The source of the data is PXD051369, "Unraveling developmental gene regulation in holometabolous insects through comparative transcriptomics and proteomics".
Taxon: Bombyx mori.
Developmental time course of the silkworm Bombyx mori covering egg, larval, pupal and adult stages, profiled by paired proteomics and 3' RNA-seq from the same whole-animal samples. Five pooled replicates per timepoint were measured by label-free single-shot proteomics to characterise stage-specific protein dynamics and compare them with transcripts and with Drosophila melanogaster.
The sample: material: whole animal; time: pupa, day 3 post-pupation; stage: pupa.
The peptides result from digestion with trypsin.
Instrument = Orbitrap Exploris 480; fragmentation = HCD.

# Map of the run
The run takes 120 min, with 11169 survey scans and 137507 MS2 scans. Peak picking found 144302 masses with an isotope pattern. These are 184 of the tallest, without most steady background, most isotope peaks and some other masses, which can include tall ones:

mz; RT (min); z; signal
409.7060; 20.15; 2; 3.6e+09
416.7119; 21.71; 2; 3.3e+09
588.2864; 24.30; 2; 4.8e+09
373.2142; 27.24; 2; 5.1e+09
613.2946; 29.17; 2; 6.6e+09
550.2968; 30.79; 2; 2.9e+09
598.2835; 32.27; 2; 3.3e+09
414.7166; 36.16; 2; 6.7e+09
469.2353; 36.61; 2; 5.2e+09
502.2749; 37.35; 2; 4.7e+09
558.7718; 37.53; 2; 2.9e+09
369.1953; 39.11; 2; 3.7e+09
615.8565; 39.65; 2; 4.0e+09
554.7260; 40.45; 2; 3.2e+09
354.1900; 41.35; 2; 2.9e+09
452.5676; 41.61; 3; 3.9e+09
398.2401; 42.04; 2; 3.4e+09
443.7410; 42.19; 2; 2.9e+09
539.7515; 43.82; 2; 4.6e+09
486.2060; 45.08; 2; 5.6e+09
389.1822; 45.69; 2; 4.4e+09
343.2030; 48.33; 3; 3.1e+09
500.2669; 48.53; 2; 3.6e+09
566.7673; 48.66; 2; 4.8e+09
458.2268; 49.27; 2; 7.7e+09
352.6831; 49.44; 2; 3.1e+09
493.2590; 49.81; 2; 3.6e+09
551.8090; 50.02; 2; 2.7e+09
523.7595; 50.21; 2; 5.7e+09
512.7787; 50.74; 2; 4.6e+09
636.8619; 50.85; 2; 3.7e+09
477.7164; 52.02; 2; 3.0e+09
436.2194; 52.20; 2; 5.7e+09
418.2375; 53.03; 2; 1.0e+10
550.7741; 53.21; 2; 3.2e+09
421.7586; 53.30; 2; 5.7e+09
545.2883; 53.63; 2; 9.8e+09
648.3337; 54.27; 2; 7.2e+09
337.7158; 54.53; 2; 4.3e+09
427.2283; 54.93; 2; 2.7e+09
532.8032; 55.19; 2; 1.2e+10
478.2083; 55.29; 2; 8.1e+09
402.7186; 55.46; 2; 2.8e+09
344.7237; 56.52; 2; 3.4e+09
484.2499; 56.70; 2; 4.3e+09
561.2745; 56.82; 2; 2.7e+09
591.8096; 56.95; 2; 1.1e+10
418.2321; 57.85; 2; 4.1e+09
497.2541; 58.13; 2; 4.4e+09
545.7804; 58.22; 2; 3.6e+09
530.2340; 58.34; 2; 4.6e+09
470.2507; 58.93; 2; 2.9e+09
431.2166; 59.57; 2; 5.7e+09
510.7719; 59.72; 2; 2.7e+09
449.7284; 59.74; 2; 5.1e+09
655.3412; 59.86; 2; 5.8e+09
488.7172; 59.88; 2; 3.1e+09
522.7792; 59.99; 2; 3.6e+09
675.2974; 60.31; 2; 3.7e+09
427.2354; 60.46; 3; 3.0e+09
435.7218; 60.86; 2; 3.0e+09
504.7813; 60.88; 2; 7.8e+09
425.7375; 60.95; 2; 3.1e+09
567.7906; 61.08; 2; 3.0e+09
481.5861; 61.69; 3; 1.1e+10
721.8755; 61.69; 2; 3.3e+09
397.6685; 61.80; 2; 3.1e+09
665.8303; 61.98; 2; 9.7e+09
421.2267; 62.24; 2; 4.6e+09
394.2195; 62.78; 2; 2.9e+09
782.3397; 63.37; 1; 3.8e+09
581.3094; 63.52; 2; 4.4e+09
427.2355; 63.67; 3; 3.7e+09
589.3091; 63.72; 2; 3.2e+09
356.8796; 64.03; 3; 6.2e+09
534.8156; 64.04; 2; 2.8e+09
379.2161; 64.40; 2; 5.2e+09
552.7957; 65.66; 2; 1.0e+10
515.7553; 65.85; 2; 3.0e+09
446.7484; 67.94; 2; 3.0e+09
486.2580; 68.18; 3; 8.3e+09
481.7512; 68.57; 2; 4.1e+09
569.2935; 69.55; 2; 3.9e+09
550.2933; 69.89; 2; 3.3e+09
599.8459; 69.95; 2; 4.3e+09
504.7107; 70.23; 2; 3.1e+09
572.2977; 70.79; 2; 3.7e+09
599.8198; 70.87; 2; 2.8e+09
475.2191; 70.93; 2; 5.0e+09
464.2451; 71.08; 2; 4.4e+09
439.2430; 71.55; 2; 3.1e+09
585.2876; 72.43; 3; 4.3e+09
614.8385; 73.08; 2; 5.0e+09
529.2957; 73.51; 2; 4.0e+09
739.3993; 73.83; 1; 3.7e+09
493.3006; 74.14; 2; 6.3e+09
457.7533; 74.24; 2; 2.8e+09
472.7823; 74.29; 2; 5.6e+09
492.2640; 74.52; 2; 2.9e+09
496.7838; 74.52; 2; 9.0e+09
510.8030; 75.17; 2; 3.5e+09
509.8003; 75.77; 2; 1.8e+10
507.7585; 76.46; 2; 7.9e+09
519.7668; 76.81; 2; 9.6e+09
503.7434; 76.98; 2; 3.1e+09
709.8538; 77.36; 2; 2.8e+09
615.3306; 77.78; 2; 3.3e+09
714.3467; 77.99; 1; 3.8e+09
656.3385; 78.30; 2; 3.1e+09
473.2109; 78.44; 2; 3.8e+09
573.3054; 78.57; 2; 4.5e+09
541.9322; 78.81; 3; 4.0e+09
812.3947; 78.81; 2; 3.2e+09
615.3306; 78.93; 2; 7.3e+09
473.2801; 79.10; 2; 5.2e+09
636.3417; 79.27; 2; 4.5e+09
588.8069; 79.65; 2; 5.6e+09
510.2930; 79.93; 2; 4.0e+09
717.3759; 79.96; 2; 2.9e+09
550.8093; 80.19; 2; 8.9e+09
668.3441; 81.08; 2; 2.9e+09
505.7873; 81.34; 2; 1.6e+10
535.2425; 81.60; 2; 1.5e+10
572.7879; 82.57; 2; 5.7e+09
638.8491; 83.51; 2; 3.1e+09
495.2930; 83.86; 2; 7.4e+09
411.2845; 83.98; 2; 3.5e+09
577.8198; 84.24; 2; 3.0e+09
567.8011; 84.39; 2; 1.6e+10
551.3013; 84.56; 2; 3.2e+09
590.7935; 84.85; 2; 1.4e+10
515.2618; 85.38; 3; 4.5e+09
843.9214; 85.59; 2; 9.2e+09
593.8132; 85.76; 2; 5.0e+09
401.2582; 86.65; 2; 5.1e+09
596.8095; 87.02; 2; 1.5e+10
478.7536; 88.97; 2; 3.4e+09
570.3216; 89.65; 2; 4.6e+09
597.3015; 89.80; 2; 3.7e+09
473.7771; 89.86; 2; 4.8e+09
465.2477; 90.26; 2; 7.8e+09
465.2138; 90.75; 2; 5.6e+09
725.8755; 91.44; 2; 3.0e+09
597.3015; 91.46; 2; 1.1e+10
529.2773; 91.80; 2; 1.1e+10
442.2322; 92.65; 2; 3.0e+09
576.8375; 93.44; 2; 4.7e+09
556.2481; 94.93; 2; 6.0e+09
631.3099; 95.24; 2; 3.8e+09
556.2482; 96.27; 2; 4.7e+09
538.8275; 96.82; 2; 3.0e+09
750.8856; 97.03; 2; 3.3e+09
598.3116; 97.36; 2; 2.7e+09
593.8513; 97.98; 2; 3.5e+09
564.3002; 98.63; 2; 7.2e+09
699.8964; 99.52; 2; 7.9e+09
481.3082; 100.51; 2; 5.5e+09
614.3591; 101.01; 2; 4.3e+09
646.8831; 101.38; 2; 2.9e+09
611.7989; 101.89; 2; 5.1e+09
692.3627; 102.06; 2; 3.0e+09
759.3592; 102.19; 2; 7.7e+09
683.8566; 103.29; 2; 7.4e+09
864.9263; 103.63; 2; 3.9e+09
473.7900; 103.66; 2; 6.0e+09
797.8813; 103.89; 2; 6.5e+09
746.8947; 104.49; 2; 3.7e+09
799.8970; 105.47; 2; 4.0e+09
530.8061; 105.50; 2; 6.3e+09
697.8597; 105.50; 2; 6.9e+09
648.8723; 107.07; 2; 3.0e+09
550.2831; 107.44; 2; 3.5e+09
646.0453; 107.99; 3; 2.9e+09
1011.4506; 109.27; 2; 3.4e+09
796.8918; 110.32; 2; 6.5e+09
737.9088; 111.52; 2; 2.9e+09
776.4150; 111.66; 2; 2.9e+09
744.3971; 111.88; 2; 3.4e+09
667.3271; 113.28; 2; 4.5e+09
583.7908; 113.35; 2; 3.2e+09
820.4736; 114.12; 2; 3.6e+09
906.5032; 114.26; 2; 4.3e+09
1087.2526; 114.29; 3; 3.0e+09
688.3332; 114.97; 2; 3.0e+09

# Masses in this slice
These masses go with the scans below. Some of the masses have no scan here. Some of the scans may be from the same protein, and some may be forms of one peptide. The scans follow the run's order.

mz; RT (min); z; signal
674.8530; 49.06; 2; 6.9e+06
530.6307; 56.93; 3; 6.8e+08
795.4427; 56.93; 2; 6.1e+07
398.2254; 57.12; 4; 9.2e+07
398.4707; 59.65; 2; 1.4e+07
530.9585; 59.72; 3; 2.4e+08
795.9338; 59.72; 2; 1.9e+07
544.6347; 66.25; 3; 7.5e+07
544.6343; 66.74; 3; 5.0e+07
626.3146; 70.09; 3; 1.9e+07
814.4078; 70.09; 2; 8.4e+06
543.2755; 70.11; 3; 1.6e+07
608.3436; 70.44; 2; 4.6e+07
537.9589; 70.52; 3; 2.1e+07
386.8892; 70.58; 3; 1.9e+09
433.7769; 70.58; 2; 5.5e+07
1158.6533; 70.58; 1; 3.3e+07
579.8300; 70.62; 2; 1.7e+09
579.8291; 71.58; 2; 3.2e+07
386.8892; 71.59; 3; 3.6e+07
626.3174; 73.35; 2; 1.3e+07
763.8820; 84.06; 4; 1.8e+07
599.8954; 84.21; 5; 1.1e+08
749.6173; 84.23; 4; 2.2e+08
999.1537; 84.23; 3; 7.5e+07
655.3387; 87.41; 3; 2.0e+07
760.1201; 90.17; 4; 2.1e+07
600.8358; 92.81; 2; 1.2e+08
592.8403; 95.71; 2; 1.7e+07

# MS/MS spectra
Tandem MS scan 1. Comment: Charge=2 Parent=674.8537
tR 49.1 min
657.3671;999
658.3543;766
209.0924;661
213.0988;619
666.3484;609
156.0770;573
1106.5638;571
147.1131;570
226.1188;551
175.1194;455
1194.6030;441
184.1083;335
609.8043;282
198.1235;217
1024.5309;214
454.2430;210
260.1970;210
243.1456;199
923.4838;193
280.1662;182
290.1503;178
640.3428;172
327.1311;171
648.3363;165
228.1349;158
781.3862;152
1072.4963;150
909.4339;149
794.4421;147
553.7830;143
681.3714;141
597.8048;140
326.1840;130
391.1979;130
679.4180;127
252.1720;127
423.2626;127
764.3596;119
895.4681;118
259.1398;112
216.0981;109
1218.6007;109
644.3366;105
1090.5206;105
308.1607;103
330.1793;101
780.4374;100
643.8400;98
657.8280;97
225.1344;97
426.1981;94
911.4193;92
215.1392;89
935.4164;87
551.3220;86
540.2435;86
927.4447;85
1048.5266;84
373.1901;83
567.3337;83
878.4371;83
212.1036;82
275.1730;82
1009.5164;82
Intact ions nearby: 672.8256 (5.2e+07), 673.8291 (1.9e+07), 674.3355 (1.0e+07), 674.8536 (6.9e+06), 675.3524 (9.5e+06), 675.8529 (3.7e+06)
Best hit: NKPNDVNLGAIGH (prob. 99%)
Matched peaks: 156.08 y1, 213.10 y2, 326.18 y3, 567.33 y6, 681.37 y7, 780.44 y8, 1009.52 y10, 1106.56 y11, 553.78 y11^2+, 243.15 b2, 454.24 b4, 895.47 b8, 225.13 b2-H2O, 226.12 b2-NH3, 878.44 b8-NH3, 666.35 precursor-NH3^2+, 327.13 internal PND, 426.20 internal PNDV, 540.24 internal PNDVN

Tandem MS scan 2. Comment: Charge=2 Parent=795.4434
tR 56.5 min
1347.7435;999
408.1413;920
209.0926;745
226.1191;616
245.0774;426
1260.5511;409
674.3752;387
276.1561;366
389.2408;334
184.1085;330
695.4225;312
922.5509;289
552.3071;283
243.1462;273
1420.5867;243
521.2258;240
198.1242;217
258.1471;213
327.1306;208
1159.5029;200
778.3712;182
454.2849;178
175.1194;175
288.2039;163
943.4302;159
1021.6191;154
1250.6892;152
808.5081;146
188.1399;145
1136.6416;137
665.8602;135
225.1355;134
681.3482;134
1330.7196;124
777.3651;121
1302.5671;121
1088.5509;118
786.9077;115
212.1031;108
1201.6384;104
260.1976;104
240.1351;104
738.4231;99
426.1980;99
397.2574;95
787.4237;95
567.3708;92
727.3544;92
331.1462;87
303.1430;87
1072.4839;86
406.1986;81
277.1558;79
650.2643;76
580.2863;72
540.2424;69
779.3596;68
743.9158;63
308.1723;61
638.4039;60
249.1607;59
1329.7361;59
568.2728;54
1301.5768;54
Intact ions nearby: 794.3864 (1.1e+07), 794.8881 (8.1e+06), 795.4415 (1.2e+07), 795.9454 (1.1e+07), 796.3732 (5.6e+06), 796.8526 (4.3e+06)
Compared with scan 1, this peptide measures about 241.18 Da heavier. Recurring here: that scan's b2. Moved by the same mass: scan 1's y1 to 397.26 (y3 here), y6 to 808.51 (y8 here), y7 to 922.55 (y9 here), y8 to 1021.62 (y10 here), y10 to 1250.69 (y12 here).
Best hit: NKPNDVNLGAIGHLK (prob. 99%)
Matched peaks: 260.20 y2, 397.26 y3, 638.40 y6, 695.42 y7, 808.51 y8, 922.55 y9, 1021.62 y10, 1136.64 y11, 1250.69 y12, 1347.74 y13, 674.38 y13^2+, 738.42 y14^2+, 243.15 b2, 1329.74 y13-H2O, 1330.72 y13-NH3, 665.86 y13-NH3^2+, 225.14 b2-H2O, 226.12 b2-NH3, 308.17 internal IGH, 327.13 internal PND, 426.20 internal PNDV, 540.24 internal PNDVN

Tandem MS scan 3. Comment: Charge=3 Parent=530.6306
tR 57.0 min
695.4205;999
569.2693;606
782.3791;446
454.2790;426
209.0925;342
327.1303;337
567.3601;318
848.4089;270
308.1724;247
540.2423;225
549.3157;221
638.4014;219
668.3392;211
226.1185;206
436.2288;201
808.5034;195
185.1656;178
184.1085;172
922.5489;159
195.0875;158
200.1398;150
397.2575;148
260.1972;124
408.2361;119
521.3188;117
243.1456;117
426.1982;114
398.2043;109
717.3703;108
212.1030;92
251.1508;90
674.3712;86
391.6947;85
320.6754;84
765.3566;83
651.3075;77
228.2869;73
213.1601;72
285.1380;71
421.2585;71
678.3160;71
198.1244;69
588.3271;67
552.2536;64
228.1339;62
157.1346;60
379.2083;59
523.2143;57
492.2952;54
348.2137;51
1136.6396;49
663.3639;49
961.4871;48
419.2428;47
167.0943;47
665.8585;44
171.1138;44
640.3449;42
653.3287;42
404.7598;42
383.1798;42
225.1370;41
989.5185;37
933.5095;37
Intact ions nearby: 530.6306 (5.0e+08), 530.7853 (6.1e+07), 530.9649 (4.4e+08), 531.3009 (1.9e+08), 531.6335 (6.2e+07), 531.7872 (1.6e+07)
Same neutral mass as scan 2, in a different charge state. The peaks in common include that scan's y2, y3, y6, y7, y8, y9, y11 and y13^2+.
Best hit: NKPNDVNLGAIGHLK (prob. 99%)
Matched peaks: 260.20 y2, 397.26 y3, 454.28 y4, 567.36 y5, 638.40 y6, 695.42 y7, 348.21 y7^2+, 808.50 y8, 404.76 y8^2+, 922.55 y9, 1136.64 y11, 674.37 y13^2+, 243.15 b2, 569.27 b5, 285.14 b5^2+, 668.34 b6, 782.38 b7, 391.69 b7^2+, 225.14 b2-H2O, 226.12 b2-NH3, 436.23 b4-H2O, 651.31 b6-NH3, 765.36 b7-NH3, 383.18 b7-NH3^2+, 640.34 a6, 167.09 internal GH-CO, 171.11 internal LG, 184.11 internal PN-CO, 195.09 internal GH, 200.14 internal NL-CO, 212.10 internal PN, 228.13 internal NL, 251.15 internal HL, 308.17 internal IGH, 327.13 internal PND, 379.21 internal AIGH, 421.26 internal IGHL, 426.20 internal PNDV, 540.24 internal PNDVN, 653.33 internal PNDVNL

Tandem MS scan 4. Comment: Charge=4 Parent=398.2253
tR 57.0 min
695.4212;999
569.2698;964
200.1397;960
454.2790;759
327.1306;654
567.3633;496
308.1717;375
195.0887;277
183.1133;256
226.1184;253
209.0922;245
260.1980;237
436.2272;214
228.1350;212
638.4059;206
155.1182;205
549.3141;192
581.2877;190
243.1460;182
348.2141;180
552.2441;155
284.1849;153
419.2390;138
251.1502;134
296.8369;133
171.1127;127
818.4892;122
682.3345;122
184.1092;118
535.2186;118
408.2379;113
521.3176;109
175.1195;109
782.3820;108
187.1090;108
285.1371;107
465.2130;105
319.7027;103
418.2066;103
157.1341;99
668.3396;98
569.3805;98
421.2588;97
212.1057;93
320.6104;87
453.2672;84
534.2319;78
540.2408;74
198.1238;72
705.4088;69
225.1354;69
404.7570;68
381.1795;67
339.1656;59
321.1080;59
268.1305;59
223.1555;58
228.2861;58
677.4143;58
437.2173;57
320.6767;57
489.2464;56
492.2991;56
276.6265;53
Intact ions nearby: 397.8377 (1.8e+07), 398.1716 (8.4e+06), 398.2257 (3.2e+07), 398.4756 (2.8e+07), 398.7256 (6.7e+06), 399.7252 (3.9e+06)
Same neutral mass as scan 2, in a different charge state. The peaks in common include that scan's b2, y2, y6 and y7.
Best hit: NKPNDVNLGAIGHLK (prob. 99%)
Matched peaks: 260.20 y2, 454.28 y4, 567.36 y5, 284.18 y5^2+, 638.41 y6, 319.70 y6^2+, 695.42 y7, 348.21 y7^2+, 404.76 y8^2+, 243.15 b2, 569.27 b5, 285.14 b5^2+, 668.34 b6, 782.38 b7, 453.27 y9-NH3^2+, 225.14 b2-H2O, 226.12 b2-NH3, 436.23 b4-H2O, 437.22 b4-NH3, 552.24 b5-NH3, 276.63 b5-NH3^2+, 171.11 internal LG, 184.11 internal PN-CO, 195.09 internal GH, 200.14 internal NL-CO, 212.11 internal PN, 223.16 internal HL-CO, 228.14 internal NL, 251.15 internal HL, 308.17 internal IGH, 327.13 internal PND, 421.26 internal IGHL, 540.24 internal PNDVN

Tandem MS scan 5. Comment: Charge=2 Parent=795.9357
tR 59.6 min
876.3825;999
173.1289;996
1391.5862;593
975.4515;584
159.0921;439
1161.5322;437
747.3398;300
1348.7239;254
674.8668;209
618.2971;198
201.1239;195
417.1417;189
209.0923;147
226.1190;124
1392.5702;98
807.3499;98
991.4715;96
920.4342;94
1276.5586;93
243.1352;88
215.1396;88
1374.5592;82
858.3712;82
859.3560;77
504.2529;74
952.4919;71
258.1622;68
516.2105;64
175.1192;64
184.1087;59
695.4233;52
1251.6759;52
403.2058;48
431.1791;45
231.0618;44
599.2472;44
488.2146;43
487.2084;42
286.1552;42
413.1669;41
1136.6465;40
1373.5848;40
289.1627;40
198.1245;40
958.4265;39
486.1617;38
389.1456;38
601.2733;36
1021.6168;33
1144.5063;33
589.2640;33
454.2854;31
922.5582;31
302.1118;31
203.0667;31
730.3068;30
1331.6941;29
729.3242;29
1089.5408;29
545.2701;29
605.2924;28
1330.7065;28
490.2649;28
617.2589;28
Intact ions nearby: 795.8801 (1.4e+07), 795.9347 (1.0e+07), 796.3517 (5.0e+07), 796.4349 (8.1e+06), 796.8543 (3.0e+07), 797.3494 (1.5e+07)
Compared with scan 2, this peptide measures about 0.98 Da heavier. Shared peaks include that scan's y7, y9, y10 and y11. Shifted by that mass, divided by the ion's charge: that scan's y12 to 1251.68, y13 to 1348.72, y13^2+ to 674.87.
Best hit: NKPN(deam)DVNLGAIGHLK (prob. 90%)
Matched peaks: 454.29 y4, 695.42 y7, 922.56 y9, 1021.62 y10, 1136.65 y11, 1251.68 y12, 1348.72 y13, 674.87 y13^2+, 1331.69 b13, 1330.71 y13-H2O, 226.12 b2-NH3, 504.25 b10-NH3^2+

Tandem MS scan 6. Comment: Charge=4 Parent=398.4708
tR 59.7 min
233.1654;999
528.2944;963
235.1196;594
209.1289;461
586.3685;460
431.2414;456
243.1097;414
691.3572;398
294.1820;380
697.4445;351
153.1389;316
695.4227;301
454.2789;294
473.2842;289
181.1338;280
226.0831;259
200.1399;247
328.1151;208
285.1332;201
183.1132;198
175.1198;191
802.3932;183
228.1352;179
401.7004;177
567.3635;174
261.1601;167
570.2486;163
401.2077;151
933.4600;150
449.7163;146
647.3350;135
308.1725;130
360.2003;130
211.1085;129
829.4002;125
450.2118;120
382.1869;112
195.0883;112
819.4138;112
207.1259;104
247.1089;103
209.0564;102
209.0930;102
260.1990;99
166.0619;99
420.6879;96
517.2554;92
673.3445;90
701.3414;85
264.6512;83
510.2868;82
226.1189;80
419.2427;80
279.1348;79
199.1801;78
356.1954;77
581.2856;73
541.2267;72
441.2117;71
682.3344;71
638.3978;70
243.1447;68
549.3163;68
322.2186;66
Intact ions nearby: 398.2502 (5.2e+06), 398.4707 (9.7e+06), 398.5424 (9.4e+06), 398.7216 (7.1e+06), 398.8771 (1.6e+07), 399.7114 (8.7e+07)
Relative to scan 2, the neutral mass is about 0.98 Da heavier. The peaks in common include that scan's b2, y2, y6 and y7.
Best hit: NKPN(deam)DVNLGAIGHLK (prob. 70%) / N(deam)KPNDVNLGAIGHLK (prob. 10%) / NKPNDVN(deam)LGAIGHLK (prob. 5%)
The doubt is over which residue is modified.
Matched peaks for the first candidate: 260.20 y2, 454.28 y4, 567.36 y5, 638.40 y6, 695.42 y7, 243.14 b2, 570.25 b5, 226.12 b2-NH3

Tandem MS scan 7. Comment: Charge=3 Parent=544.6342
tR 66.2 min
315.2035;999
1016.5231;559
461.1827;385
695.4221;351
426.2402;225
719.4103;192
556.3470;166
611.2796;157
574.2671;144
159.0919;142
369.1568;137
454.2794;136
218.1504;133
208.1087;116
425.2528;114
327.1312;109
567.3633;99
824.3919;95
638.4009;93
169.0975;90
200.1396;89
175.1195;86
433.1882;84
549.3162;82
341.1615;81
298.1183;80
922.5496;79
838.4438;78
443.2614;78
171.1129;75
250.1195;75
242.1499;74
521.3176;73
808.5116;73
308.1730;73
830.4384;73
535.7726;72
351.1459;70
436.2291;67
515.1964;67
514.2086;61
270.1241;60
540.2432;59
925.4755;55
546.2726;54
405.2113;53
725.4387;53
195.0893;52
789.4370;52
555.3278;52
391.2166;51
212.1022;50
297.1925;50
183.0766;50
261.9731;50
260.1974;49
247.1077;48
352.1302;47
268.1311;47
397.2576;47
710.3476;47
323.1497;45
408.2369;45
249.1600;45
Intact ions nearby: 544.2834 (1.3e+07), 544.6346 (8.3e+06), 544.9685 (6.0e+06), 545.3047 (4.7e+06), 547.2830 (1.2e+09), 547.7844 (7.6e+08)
Against scan 2, the neutral mass is about 42.01 Da heavier. Recurring here: scan 2's y2, y3, y6, y7, y8 and y9.
Best hit: (ac)-NKPNDVNLGAIGHLK (prob. 90%)
Matched peaks: 260.20 y2, 397.26 y3, 454.28 y4, 567.36 y5, 638.40 y6, 695.42 y7, 808.51 y8, 922.55 y9, 611.28 b5, 710.35 b6, 824.39 b7, 268.13 b2-NH3

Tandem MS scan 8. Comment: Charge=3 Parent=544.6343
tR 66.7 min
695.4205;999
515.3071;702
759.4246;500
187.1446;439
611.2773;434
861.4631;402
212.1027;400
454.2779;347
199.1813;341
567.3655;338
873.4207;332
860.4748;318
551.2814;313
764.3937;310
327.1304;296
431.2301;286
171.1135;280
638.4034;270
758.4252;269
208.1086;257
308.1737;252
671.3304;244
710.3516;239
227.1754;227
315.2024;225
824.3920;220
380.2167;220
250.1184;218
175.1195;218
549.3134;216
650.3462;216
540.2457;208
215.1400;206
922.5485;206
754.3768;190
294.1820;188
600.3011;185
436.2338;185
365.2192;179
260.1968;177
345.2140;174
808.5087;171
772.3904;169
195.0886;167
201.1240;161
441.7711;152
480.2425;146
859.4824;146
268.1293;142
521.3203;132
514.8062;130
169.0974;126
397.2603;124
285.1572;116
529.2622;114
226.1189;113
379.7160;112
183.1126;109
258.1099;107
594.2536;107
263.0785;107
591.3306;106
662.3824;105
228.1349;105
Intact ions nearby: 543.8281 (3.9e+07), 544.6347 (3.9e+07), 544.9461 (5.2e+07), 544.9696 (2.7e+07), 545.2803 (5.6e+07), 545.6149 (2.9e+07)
Same precursor as scan 7. Recurring here: that scan's y2, y3, y4, y5, y6, y7, y8 and y9.
Best hit: (ac)-NKPNDVNLGAIGHLK (prob. 90%)
Matched peaks: 260.20 y2, 397.26 y3, 454.28 y4, 567.37 y5, 638.40 y6, 695.42 y7, 808.51 y8, 922.55 y9, 285.16 b2, 611.28 b5, 710.35 b6, 824.39 b7, 268.13 b2-NH3, 594.25 b5-NH3, 308.17 internal IGH, 327.13 internal PND, 540.25 internal PNDVN

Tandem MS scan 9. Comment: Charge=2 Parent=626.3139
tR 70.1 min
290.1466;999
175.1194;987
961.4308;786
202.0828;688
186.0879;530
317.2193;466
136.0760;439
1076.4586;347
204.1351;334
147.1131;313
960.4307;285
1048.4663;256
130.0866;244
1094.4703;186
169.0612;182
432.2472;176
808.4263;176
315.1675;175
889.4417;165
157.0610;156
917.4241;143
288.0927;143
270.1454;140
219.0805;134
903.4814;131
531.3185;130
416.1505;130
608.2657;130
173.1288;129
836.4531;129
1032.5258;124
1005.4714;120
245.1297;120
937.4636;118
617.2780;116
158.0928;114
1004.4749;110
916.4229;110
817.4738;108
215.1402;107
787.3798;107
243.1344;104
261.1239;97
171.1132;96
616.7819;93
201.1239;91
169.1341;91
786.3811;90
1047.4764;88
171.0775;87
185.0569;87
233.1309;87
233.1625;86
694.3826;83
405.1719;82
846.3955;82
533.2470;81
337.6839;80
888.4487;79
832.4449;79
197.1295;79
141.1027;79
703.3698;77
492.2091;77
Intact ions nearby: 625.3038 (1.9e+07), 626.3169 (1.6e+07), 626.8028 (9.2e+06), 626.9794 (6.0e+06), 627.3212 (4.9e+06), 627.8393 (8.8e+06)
Best hit: SNLENYVDIK(cam) (prob. 60%)
Matched peaks: 204.14 y1, 317.22 y2, 432.25 y3, 531.32 y4, 694.38 y5, 808.43 y6, 937.46 y7, 202.08 b2, 315.17 b3, 185.06 b2-NH3, 492.21 internal NYVD, 136.08 immonium Y

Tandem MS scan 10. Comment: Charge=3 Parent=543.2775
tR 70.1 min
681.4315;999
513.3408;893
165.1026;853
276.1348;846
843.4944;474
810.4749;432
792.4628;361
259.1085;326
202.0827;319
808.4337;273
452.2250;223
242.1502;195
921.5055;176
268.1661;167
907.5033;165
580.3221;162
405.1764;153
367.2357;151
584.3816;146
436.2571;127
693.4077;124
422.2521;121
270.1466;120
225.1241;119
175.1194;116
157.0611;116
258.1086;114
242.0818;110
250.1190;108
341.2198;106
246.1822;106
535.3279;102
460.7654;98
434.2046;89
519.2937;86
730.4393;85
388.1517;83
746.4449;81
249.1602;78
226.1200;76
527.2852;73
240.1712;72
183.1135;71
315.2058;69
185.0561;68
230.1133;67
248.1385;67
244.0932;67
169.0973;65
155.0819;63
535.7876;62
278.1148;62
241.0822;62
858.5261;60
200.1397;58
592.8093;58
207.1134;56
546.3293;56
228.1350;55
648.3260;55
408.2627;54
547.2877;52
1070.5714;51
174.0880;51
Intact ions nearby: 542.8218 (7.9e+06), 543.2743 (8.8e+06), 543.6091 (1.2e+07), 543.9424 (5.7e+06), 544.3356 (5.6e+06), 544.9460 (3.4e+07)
Best hit: SNLENYVDIKGYGR (prob. 99%)
Matched peaks: 175.12 y1, 452.23 y4, 580.32 y5, 693.41 y6, 808.43 y7, 907.50 y8, 1070.57 y9, 535.79 y9^2+, 592.81 y10^2+, 202.08 b2, 648.33 y11-H2O^2+, 185.06 b2-NH3, 174.09 a2

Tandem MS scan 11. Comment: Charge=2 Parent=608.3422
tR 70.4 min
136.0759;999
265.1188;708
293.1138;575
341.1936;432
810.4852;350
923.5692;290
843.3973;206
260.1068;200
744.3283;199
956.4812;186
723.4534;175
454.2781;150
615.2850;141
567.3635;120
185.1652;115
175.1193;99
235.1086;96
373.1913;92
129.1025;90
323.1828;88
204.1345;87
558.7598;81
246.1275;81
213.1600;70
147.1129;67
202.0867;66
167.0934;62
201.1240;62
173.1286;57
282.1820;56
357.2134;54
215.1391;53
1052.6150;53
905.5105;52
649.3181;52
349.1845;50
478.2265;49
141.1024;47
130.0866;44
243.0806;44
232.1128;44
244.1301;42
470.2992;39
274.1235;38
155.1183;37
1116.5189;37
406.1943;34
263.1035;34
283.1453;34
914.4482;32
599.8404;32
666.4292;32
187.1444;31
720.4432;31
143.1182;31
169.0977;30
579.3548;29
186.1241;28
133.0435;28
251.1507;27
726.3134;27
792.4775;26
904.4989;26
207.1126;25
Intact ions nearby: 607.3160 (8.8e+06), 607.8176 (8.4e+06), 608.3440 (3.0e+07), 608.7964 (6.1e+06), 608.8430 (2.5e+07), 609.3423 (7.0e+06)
Best hit: YELSGVLLH(cam)K (prob. 75%)
Matched peaks: 147.11 y1, 341.19 y2, 454.28 y3, 567.36 y4, 666.43 y5, 723.45 y6, 810.49 y7, 923.57 y8, 1052.62 y9, 293.11 b2, 406.19 b3, 649.32 b6, 129.10 y1-H2O, 130.09 y1-NH3, 323.18 y2-H2O, 792.48 y7-H2O, 265.12 a2, 173.13 internal LS-CO, 185.17 internal VL-CO, 201.12 internal LS, 213.16 internal VL, 244.13 internal SGV, 357.21 internal LSGV, 136.08 immonium Y

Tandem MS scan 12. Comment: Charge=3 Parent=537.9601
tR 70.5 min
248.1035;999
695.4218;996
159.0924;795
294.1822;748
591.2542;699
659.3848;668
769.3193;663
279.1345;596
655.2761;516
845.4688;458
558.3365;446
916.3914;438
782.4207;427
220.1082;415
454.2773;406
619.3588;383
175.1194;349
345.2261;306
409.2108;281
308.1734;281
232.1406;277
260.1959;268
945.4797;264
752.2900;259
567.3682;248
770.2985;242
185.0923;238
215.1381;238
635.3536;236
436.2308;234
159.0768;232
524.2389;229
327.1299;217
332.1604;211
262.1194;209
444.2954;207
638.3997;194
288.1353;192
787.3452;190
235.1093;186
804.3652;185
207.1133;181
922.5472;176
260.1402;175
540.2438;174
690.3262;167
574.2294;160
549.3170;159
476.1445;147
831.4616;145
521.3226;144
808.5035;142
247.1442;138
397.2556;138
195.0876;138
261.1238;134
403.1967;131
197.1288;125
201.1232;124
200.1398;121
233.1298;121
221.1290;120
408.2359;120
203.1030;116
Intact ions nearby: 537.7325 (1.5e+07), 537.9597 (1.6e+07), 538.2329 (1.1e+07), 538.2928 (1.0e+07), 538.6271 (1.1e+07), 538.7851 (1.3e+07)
Relative to scan 2, the neutral mass is about 21.99 Da heavier. Recurring here: scan 2's y2, y3, y6, y7, y8 and y9.
Best hit: NKPNDVNLGAIGHLK, carrying a sodium ion in place of a proton (+21.982 Da) at an undetermined site (prob. 90%)
Matched peaks: 260.20 y2, 397.26 y3, 454.28 y4, 567.37 y5, 638.40 y6, 695.42 y7, 808.50 y8, 922.55 y9, 591.25 b5, 690.33 b6, 804.37 b7, 436.23 b4-H2O, 574.23 b5-NH3, 787.35 b7-NH3, 308.17 internal IGH

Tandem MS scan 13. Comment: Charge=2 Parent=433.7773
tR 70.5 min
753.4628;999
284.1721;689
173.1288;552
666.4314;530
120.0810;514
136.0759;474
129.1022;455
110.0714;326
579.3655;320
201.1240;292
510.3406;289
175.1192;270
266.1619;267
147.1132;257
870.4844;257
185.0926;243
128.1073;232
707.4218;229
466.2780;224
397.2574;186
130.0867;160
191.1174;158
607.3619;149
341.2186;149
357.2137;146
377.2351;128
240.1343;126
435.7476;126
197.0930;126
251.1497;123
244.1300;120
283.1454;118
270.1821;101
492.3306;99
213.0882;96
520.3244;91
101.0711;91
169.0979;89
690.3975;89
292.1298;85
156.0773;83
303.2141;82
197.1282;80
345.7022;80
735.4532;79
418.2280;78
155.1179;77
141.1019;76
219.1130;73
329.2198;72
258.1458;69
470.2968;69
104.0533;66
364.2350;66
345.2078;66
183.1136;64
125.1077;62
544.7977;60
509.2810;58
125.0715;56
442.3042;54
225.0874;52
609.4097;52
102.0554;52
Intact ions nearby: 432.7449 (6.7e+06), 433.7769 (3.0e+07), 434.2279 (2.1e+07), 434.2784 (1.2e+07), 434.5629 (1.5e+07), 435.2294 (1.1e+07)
Best hit: LSGVLLHK (prob. 99%)
Matched peaks: 147.11 y1, 284.17 y2, 397.26 y3, 510.34 y4, 609.41 y5, 666.43 y6, 753.46 y7, 377.24 y7^2+, 201.12 b2, 258.15 b3, 357.21 b4, 470.30 b5, 129.10 y1-H2O, 130.09 y1-NH3, 266.16 y2-H2O, 492.33 y4-H2O, 735.45 y7-H2O, 183.11 b2-H2O, 240.13 b3-H2O, 173.13 a2, 329.22 a4, 442.30 a5, 244.13 internal SGV, 251.15 internal LH, 270.18 internal GVL, 364.24 internal LLH, 110.07 immonium H

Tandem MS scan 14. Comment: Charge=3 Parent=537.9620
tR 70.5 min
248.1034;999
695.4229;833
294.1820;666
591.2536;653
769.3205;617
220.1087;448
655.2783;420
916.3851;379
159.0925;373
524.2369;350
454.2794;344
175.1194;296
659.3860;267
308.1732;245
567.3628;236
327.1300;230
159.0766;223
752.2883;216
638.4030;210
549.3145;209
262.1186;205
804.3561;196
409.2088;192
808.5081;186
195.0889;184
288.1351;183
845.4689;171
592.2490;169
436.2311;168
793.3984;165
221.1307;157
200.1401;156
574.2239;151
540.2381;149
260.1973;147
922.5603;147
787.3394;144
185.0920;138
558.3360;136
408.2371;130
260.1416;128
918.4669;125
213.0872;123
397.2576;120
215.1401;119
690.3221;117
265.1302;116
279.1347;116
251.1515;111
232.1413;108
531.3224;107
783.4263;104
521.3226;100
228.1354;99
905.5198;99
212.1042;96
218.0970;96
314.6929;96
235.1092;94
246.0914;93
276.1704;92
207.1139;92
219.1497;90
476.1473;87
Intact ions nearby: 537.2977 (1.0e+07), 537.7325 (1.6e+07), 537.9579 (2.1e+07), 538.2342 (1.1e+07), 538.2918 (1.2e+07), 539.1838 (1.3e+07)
Same precursor as scan 12 and at about the same time. The peaks in common include scan 12's y2, y3, y4, y5, y6, y7, y8 and y9.
Best hit: NKPNDVNLGAIGHLK plus a sodium ion in place of a proton (+21.982 Da), site not determined (prob. 90%)
Matched peaks: 260.20 y2, 397.26 y3, 454.28 y4, 567.36 y5, 638.40 y6, 695.42 y7, 808.51 y8, 922.56 y9, 591.25 b5, 690.32 b6, 804.36 b7, 905.52 y9-NH3, 436.23 b4-H2O, 574.22 b5-NH3, 787.34 b7-NH3, 308.17 internal IGH

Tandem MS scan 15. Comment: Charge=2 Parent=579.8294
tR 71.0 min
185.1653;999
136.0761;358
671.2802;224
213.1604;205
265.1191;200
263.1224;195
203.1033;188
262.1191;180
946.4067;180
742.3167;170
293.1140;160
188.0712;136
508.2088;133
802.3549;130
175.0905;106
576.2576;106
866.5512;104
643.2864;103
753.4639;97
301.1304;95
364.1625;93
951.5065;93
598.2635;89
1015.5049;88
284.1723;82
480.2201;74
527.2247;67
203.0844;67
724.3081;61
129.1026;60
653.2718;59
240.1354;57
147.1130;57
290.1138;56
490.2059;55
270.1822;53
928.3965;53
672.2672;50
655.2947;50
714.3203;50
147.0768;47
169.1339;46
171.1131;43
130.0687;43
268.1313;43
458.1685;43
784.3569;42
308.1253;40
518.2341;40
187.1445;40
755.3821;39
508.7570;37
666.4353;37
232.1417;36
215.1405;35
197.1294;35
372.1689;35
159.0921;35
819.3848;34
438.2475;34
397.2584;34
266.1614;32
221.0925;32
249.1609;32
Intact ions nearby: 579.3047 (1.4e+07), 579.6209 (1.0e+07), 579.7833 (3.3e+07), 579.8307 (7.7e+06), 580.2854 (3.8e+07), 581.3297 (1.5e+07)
Against scan 13, the neutral mass is about 292.10 Da heavier. The peaks in common include scan 13's y1, y2, y3, y6 and y7.
Best hit: YELSGVLLHK (prob. 99%)
Matched peaks: 147.11 y1, 284.17 y2, 397.26 y3, 666.44 y6, 753.46 y7, 866.55 y8, 293.11 b2, 129.10 y1-H2O, 266.16 y2-H2O, 265.12 a2, 136.08 immonium Y

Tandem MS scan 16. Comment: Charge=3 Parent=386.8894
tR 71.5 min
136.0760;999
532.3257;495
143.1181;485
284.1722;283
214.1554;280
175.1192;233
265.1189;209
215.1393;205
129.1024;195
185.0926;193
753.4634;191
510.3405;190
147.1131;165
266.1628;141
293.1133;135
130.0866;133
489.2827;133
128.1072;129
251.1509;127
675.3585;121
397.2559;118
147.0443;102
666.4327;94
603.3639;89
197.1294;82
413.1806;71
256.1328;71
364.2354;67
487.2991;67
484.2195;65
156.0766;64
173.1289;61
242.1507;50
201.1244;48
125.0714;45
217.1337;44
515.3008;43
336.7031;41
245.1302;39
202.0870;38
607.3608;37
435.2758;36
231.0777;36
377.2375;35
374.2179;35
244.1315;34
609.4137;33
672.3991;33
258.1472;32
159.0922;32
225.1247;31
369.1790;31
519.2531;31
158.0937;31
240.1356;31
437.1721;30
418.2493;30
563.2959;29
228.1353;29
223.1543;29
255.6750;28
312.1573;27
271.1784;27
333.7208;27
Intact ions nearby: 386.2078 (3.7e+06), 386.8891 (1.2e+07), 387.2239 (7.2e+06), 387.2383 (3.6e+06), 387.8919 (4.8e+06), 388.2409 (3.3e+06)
Same neutral mass as scan 15, at another charge. The peaks in common include that scan's b2, y1, y2, y3, y6 and y7.
Best hit: YELSGVLLHK (prob. 99%)
Matched peaks: 147.11 y1, 284.17 y2, 397.26 y3, 510.34 y4, 255.68 y4^2+, 609.41 y5, 666.43 y6, 333.72 y6^2+, 753.46 y7, 377.24 y7^2+, 293.11 b2, 129.10 y1-H2O, 130.09 y1-NH3, 266.16 y2-H2O, 265.12 a2, 240.14 internal LSG-H2O, 244.13 internal SGV, 258.15 internal LSG, 364.24 internal LLH, 136.08 immonium Y

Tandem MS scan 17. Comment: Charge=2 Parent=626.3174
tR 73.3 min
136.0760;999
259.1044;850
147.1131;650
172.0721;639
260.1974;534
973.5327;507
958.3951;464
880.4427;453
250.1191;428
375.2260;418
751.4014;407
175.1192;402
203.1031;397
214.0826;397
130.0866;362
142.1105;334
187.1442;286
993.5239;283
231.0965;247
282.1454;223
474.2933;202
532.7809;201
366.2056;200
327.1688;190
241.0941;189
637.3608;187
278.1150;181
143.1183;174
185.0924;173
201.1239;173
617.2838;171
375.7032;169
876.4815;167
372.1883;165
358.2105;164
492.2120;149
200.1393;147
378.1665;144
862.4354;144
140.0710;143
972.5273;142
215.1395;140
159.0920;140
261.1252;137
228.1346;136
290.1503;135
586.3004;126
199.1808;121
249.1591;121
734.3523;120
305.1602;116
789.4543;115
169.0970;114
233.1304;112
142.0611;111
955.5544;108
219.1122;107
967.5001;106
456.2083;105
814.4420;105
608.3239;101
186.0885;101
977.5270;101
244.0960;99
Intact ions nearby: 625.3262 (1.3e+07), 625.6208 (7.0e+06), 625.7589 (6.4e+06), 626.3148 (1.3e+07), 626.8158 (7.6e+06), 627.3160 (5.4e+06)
Best hit: (cam)-SNLENYVDIK (prob. 75%)
Matched peaks: 147.11 y1, 260.20 y2, 375.23 y3, 474.29 y4, 637.36 y5, 751.40 y6, 880.44 y7, 993.52 y8, 259.10 b2, 372.19 b3, 130.09 y1-NH3, 862.44 y7-H2O, 241.09 b2-H2O, 378.17 internal YVD, 492.21 internal NYVD, 136.08 immonium Y

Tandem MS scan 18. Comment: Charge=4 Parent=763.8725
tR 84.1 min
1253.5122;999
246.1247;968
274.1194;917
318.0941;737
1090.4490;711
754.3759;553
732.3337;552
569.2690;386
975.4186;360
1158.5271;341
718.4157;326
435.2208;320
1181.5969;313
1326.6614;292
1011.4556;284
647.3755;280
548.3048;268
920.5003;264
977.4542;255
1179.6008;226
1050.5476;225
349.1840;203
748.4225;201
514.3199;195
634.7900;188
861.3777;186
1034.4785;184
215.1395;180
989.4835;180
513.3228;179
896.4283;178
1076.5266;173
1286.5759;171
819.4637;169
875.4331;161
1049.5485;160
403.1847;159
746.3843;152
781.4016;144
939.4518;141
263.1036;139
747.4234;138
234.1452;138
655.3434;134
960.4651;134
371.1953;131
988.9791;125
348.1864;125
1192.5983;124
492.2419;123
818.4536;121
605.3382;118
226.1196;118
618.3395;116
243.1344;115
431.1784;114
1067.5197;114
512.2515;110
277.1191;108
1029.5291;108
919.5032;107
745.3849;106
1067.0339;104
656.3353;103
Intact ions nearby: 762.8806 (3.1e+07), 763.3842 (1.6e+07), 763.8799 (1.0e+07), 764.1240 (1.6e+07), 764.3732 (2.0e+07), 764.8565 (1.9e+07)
Best hit: not identified

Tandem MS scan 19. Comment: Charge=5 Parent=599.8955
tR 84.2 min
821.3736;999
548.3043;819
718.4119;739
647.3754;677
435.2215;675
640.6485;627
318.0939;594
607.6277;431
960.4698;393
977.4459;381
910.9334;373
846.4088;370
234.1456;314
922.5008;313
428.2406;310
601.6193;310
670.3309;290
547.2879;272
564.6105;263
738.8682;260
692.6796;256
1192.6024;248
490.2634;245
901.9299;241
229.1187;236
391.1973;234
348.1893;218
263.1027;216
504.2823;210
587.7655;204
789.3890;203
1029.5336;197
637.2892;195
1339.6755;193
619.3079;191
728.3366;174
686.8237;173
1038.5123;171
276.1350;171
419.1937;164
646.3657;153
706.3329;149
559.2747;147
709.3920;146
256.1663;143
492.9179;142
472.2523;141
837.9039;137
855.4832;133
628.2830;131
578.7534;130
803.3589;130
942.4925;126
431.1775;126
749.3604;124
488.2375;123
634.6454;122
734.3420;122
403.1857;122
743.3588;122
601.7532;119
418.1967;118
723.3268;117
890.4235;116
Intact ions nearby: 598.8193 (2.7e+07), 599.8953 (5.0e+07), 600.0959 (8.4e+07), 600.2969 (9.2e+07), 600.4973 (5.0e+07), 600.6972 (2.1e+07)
Best hit: SDDIKFDVGVVENTHFYSSHAVISNSK (prob. 99%)
Matched peaks: 234.15 y2, 348.19 y3, 435.22 y4, 548.30 y5, 647.38 y6, 718.41 y7, 855.48 y8, 428.24 y8^2+, 942.49 y9, 1029.53 y10, 1192.60 y11, 1339.68 y12, 670.33 y12^2+, 738.87 y13^2+, 492.92 y13^3+, 789.39 y14^2+, 846.41 y15^2+, 564.61 y15^3+, 910.93 y16^2+, 607.63 y16^3+, 960.47 y17^2+, 640.65 y17^3+, 1038.51 y19^2+, 692.68 y19^3+, 318.09 b3, 431.18 b4, 559.27 b5, 706.33 b6, 821.37 b7, 418.20 y4-NH3, 837.90 y15-NH3^2+, 901.93 y16-H2O^2+, 803.36 b7-H2O, 403.19 a4, 229.12 internal DI, 256.17 internal VGV, 263.10 internal FD, 391.20 internal KFD, 419.19 internal FDVG, 504.28 internal DIKF

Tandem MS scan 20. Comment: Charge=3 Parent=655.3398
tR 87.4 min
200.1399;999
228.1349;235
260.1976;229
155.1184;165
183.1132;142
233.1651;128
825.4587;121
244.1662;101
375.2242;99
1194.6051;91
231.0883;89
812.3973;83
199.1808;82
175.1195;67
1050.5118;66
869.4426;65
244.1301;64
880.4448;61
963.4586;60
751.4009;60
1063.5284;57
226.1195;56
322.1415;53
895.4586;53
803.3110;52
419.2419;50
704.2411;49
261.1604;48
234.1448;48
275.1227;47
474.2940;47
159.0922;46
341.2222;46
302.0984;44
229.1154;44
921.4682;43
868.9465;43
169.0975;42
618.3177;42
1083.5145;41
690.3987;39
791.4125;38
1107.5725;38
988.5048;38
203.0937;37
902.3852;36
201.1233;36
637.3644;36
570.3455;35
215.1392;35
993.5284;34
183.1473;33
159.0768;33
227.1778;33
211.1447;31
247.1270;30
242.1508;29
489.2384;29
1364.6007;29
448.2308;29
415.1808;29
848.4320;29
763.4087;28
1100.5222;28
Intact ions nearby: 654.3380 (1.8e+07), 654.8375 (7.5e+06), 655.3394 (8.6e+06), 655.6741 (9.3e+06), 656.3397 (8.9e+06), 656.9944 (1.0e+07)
Best hit: NILN(deam)ADKSNLENYVDIK (prob. 95%)
Matched peaks: 260.20 y2, 375.22 y3, 474.29 y4, 637.36 y5, 751.40 y6, 880.44 y7, 993.53 y8, 1107.57 y9, 1194.61 y10, 812.40 y14^2+, 868.95 y15^2+, 228.13 b2, 341.22 b3, 200.14 a2, 199.18 internal IL-CO, 227.18 internal IL, 244.13 internal DK, 302.10 internal N(deam)AD, 415.18 internal LN(deam)AD, 869.44 y15^2+ isotope

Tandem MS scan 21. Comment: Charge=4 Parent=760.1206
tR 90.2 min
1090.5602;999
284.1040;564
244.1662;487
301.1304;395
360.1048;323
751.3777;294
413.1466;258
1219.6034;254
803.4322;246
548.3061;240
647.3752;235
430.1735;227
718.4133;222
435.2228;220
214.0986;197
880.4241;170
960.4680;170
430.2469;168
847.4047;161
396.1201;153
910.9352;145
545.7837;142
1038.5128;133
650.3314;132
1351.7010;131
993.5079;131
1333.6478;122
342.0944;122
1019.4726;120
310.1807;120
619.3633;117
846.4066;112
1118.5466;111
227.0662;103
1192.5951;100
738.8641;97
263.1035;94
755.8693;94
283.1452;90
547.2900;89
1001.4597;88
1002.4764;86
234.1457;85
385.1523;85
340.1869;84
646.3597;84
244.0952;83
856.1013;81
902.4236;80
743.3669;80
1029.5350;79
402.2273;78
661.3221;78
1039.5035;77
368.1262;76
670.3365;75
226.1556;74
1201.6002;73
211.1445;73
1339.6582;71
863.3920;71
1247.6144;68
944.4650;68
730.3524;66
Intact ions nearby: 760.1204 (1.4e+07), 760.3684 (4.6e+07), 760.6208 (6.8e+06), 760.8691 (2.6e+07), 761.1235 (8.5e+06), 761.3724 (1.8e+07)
Relative to scan 19, this peptide measures about 42.01 Da heavier. The peaks in common include that scan's y11, y12, y12^2+, y13^2+, y15^2+, y16^2+, y17^2+ and y19^2+. Moved by the same mass: scan 19's b3 to 360.10.
Best hit: (ac)-SDDIKFDVGVVENTHFYSSHAVISNSK (prob. 85%)
Matched peaks: 234.15 y2, 435.22 y4, 548.31 y5, 647.38 y6, 718.41 y7, 1029.54 y10, 1192.60 y11, 1339.66 y12, 670.34 y12^2+, 738.86 y13^2+, 846.41 y15^2+, 910.94 y16^2+, 960.47 y17^2+, 1038.51 y19^2+, 360.10 b3, 1019.47 b9, 1118.55 b10, 902.42 y16-NH3^2+, 227.07 b2-H2O, 342.09 b3-H2O, 1001.46 b9-H2O, 755.87 precursor-NH3^4+

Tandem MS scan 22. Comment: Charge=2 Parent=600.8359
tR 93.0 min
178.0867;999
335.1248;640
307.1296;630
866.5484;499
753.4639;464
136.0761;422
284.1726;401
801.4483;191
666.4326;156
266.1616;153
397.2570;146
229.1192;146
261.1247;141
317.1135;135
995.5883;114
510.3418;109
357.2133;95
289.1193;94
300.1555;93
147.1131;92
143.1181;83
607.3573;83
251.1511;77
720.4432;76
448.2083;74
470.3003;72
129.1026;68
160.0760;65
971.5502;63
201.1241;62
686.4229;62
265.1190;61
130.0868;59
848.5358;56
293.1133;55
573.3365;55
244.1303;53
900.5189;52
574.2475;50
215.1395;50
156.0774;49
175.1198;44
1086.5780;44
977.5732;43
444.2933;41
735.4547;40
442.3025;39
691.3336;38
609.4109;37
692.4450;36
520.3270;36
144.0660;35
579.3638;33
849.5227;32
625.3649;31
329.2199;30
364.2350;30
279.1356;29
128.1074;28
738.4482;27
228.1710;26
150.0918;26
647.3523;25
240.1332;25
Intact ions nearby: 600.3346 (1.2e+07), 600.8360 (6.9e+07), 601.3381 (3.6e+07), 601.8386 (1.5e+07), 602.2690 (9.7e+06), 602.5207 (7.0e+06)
Against scan 16, the neutral mass is about 42.01 Da heavier. Shared peaks include that scan's y1, y2, y3, y4, y5, y6 and y7. Moved by the same mass: scan 16's b2 to 335.12.
Best hit: (ac)-YELSGVLLHK (prob. 85%)
Matched peaks: 147.11 y1, 284.17 y2, 397.26 y3, 510.34 y4, 609.41 y5, 666.43 y6, 753.46 y7, 866.55 y8, 995.59 y9, 335.12 b2, 448.21 b3, 691.33 b6, 129.10 y1-H2O, 130.09 y1-NH3, 266.16 y2-H2O, 735.45 y7-H2O, 848.54 y8-H2O, 849.52 y8-NH3, 977.57 y9-H2O, 317.11 b2-H2O, 574.25 b5-H2O, 178.09 a1, 307.13 a2, 201.12 internal LS, 244.13 internal SGV, 251.15 internal LH, 357.21 internal LSGV, 364.24 internal LLH, 136.08 immonium Y

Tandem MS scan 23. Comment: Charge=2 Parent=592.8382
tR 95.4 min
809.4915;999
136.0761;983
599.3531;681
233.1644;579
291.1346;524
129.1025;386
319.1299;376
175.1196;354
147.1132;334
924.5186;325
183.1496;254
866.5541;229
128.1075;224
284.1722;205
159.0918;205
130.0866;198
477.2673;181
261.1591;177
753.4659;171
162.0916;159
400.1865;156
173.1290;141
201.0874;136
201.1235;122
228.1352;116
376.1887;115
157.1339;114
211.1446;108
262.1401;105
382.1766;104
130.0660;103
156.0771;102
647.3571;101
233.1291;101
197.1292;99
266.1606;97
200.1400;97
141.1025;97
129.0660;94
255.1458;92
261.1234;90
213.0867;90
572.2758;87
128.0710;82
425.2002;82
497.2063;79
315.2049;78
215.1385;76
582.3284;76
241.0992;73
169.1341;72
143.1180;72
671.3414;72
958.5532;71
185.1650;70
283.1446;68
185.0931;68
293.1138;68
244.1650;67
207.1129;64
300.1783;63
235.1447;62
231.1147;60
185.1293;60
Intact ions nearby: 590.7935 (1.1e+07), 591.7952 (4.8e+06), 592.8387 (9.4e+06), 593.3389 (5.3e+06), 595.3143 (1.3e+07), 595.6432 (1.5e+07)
Best hit: (+26)-YELSGVLLHK (prob. 35%)
Matched peaks: 147.11 y1, 284.17 y2, 753.47 y7, 866.55 y8, 319.13 b2, 129.10 y1-H2O, 130.09 y1-NH3, 266.16 y2-H2O, 162.09 a1, 291.13 a2, 136.08 immonium Y

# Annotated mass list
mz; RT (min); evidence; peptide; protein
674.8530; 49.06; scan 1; NKPNDVNLGAIGH; Apolipophorins (A0A8R2AHC4)
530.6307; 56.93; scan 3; NKPNDVNLGAIGHLK; Apolipophorins (A0A8R2AHC4)
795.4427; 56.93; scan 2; NKPNDVNLGAIGHLK; Apolipophorins (A0A8R2AHC4)
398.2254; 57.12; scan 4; NKPNDVNLGAIGHLK; Apolipophorins (A0A8R2AHC4)
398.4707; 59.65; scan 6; NKPN(deam)DVNLGAIGHLK (site uncertain); Apolipophorins (A0A8R2AHC4)
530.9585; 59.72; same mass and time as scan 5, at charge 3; NKPN(deam)DVNLGAIGHLK; Apolipophorins (A0A8R2AHC4)
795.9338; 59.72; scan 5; NKPN(deam)DVNLGAIGHLK; Apolipophorins (A0A8R2AHC4)
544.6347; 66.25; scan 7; (ac)-NKPNDVNLGAIGHLK; Apolipophorins (A0A8R2AHC4)
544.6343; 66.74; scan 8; (ac)-NKPNDVNLGAIGHLK; Apolipophorins (A0A8R2AHC4)
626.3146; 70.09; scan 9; SNLENYVDIK(cam) (uncertain); Apolipophorins (A0A8R2AHC4), if the peptide is right
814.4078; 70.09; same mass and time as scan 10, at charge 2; SNLENYVDIKGYGR; Apolipophorins (A0A8R2AHC4)
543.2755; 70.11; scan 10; SNLENYVDIKGYGR; Apolipophorins (A0A8R2AHC4)
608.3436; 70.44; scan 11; YELSGVLLH(cam)K (uncertain); Apolipophorins (A0A8R2AHC4), if the peptide is right
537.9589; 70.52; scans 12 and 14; NKPNDVNLGAIGHLK + a sodium ion in place of a proton (+21.982 Da) (site open); Apolipophorins (A0A8R2AHC4)
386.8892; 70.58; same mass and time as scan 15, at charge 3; YELSGVLLHK; Apolipophorins (A0A8R2AHC4)
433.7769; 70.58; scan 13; LSGVLLHK; Apolipophorins (A0A8R2AHC4)
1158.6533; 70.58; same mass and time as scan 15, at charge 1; YELSGVLLHK; Apolipophorins (A0A8R2AHC4)
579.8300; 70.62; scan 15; YELSGVLLHK; Apolipophorins (A0A8R2AHC4)
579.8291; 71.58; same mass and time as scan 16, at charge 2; YELSGVLLHK; Apolipophorins (A0A8R2AHC4)
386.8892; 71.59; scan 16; YELSGVLLHK; Apolipophorins (A0A8R2AHC4)
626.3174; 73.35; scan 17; (cam)-SNLENYVDIK (uncertain); Apolipophorins (A0A8R2AHC4), if the peptide is right
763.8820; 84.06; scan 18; no label; -
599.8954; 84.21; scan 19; SDDIKFDVGVVENTHFYSSHAVISNSK; Apolipophorins (A0A8R2AHC4)
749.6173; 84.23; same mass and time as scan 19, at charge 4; SDDIKFDVGVVENTHFYSSHAVISNSK; Apolipophorins (A0A8R2AHC4)
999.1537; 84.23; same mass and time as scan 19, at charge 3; SDDIKFDVGVVENTHFYSSHAVISNSK; Apolipophorins (A0A8R2AHC4)
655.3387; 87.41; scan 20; NILN(deam)ADKSNLENYVDIK; Apolipophorins (A0A8R2AHC4)
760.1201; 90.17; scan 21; (ac)-SDDIKFDVGVVENTHFYSSHAVISNSK; Apolipophorins (A0A8R2AHC4)
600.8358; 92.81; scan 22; (ac)-YELSGVLLHK; Apolipophorins (A0A8R2AHC4)
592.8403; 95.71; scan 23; (+26)-YELSGVLLHK (only a guess); Apolipophorins (A0A8R2AHC4), if the peptide is right

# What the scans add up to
- Scans 1, 2, 3, 4, 5, 6, 7, 8, 10, 12, 13, 14, 15, 16, 19, 20, 21 and 22: 7 peptides of Apolipophorins (A0A8R2AHC4). These scans cover residues 1324-1369 and 1376-1402 of its 3317 residues. Scans 9, 11, 17 and 23 may belong here too.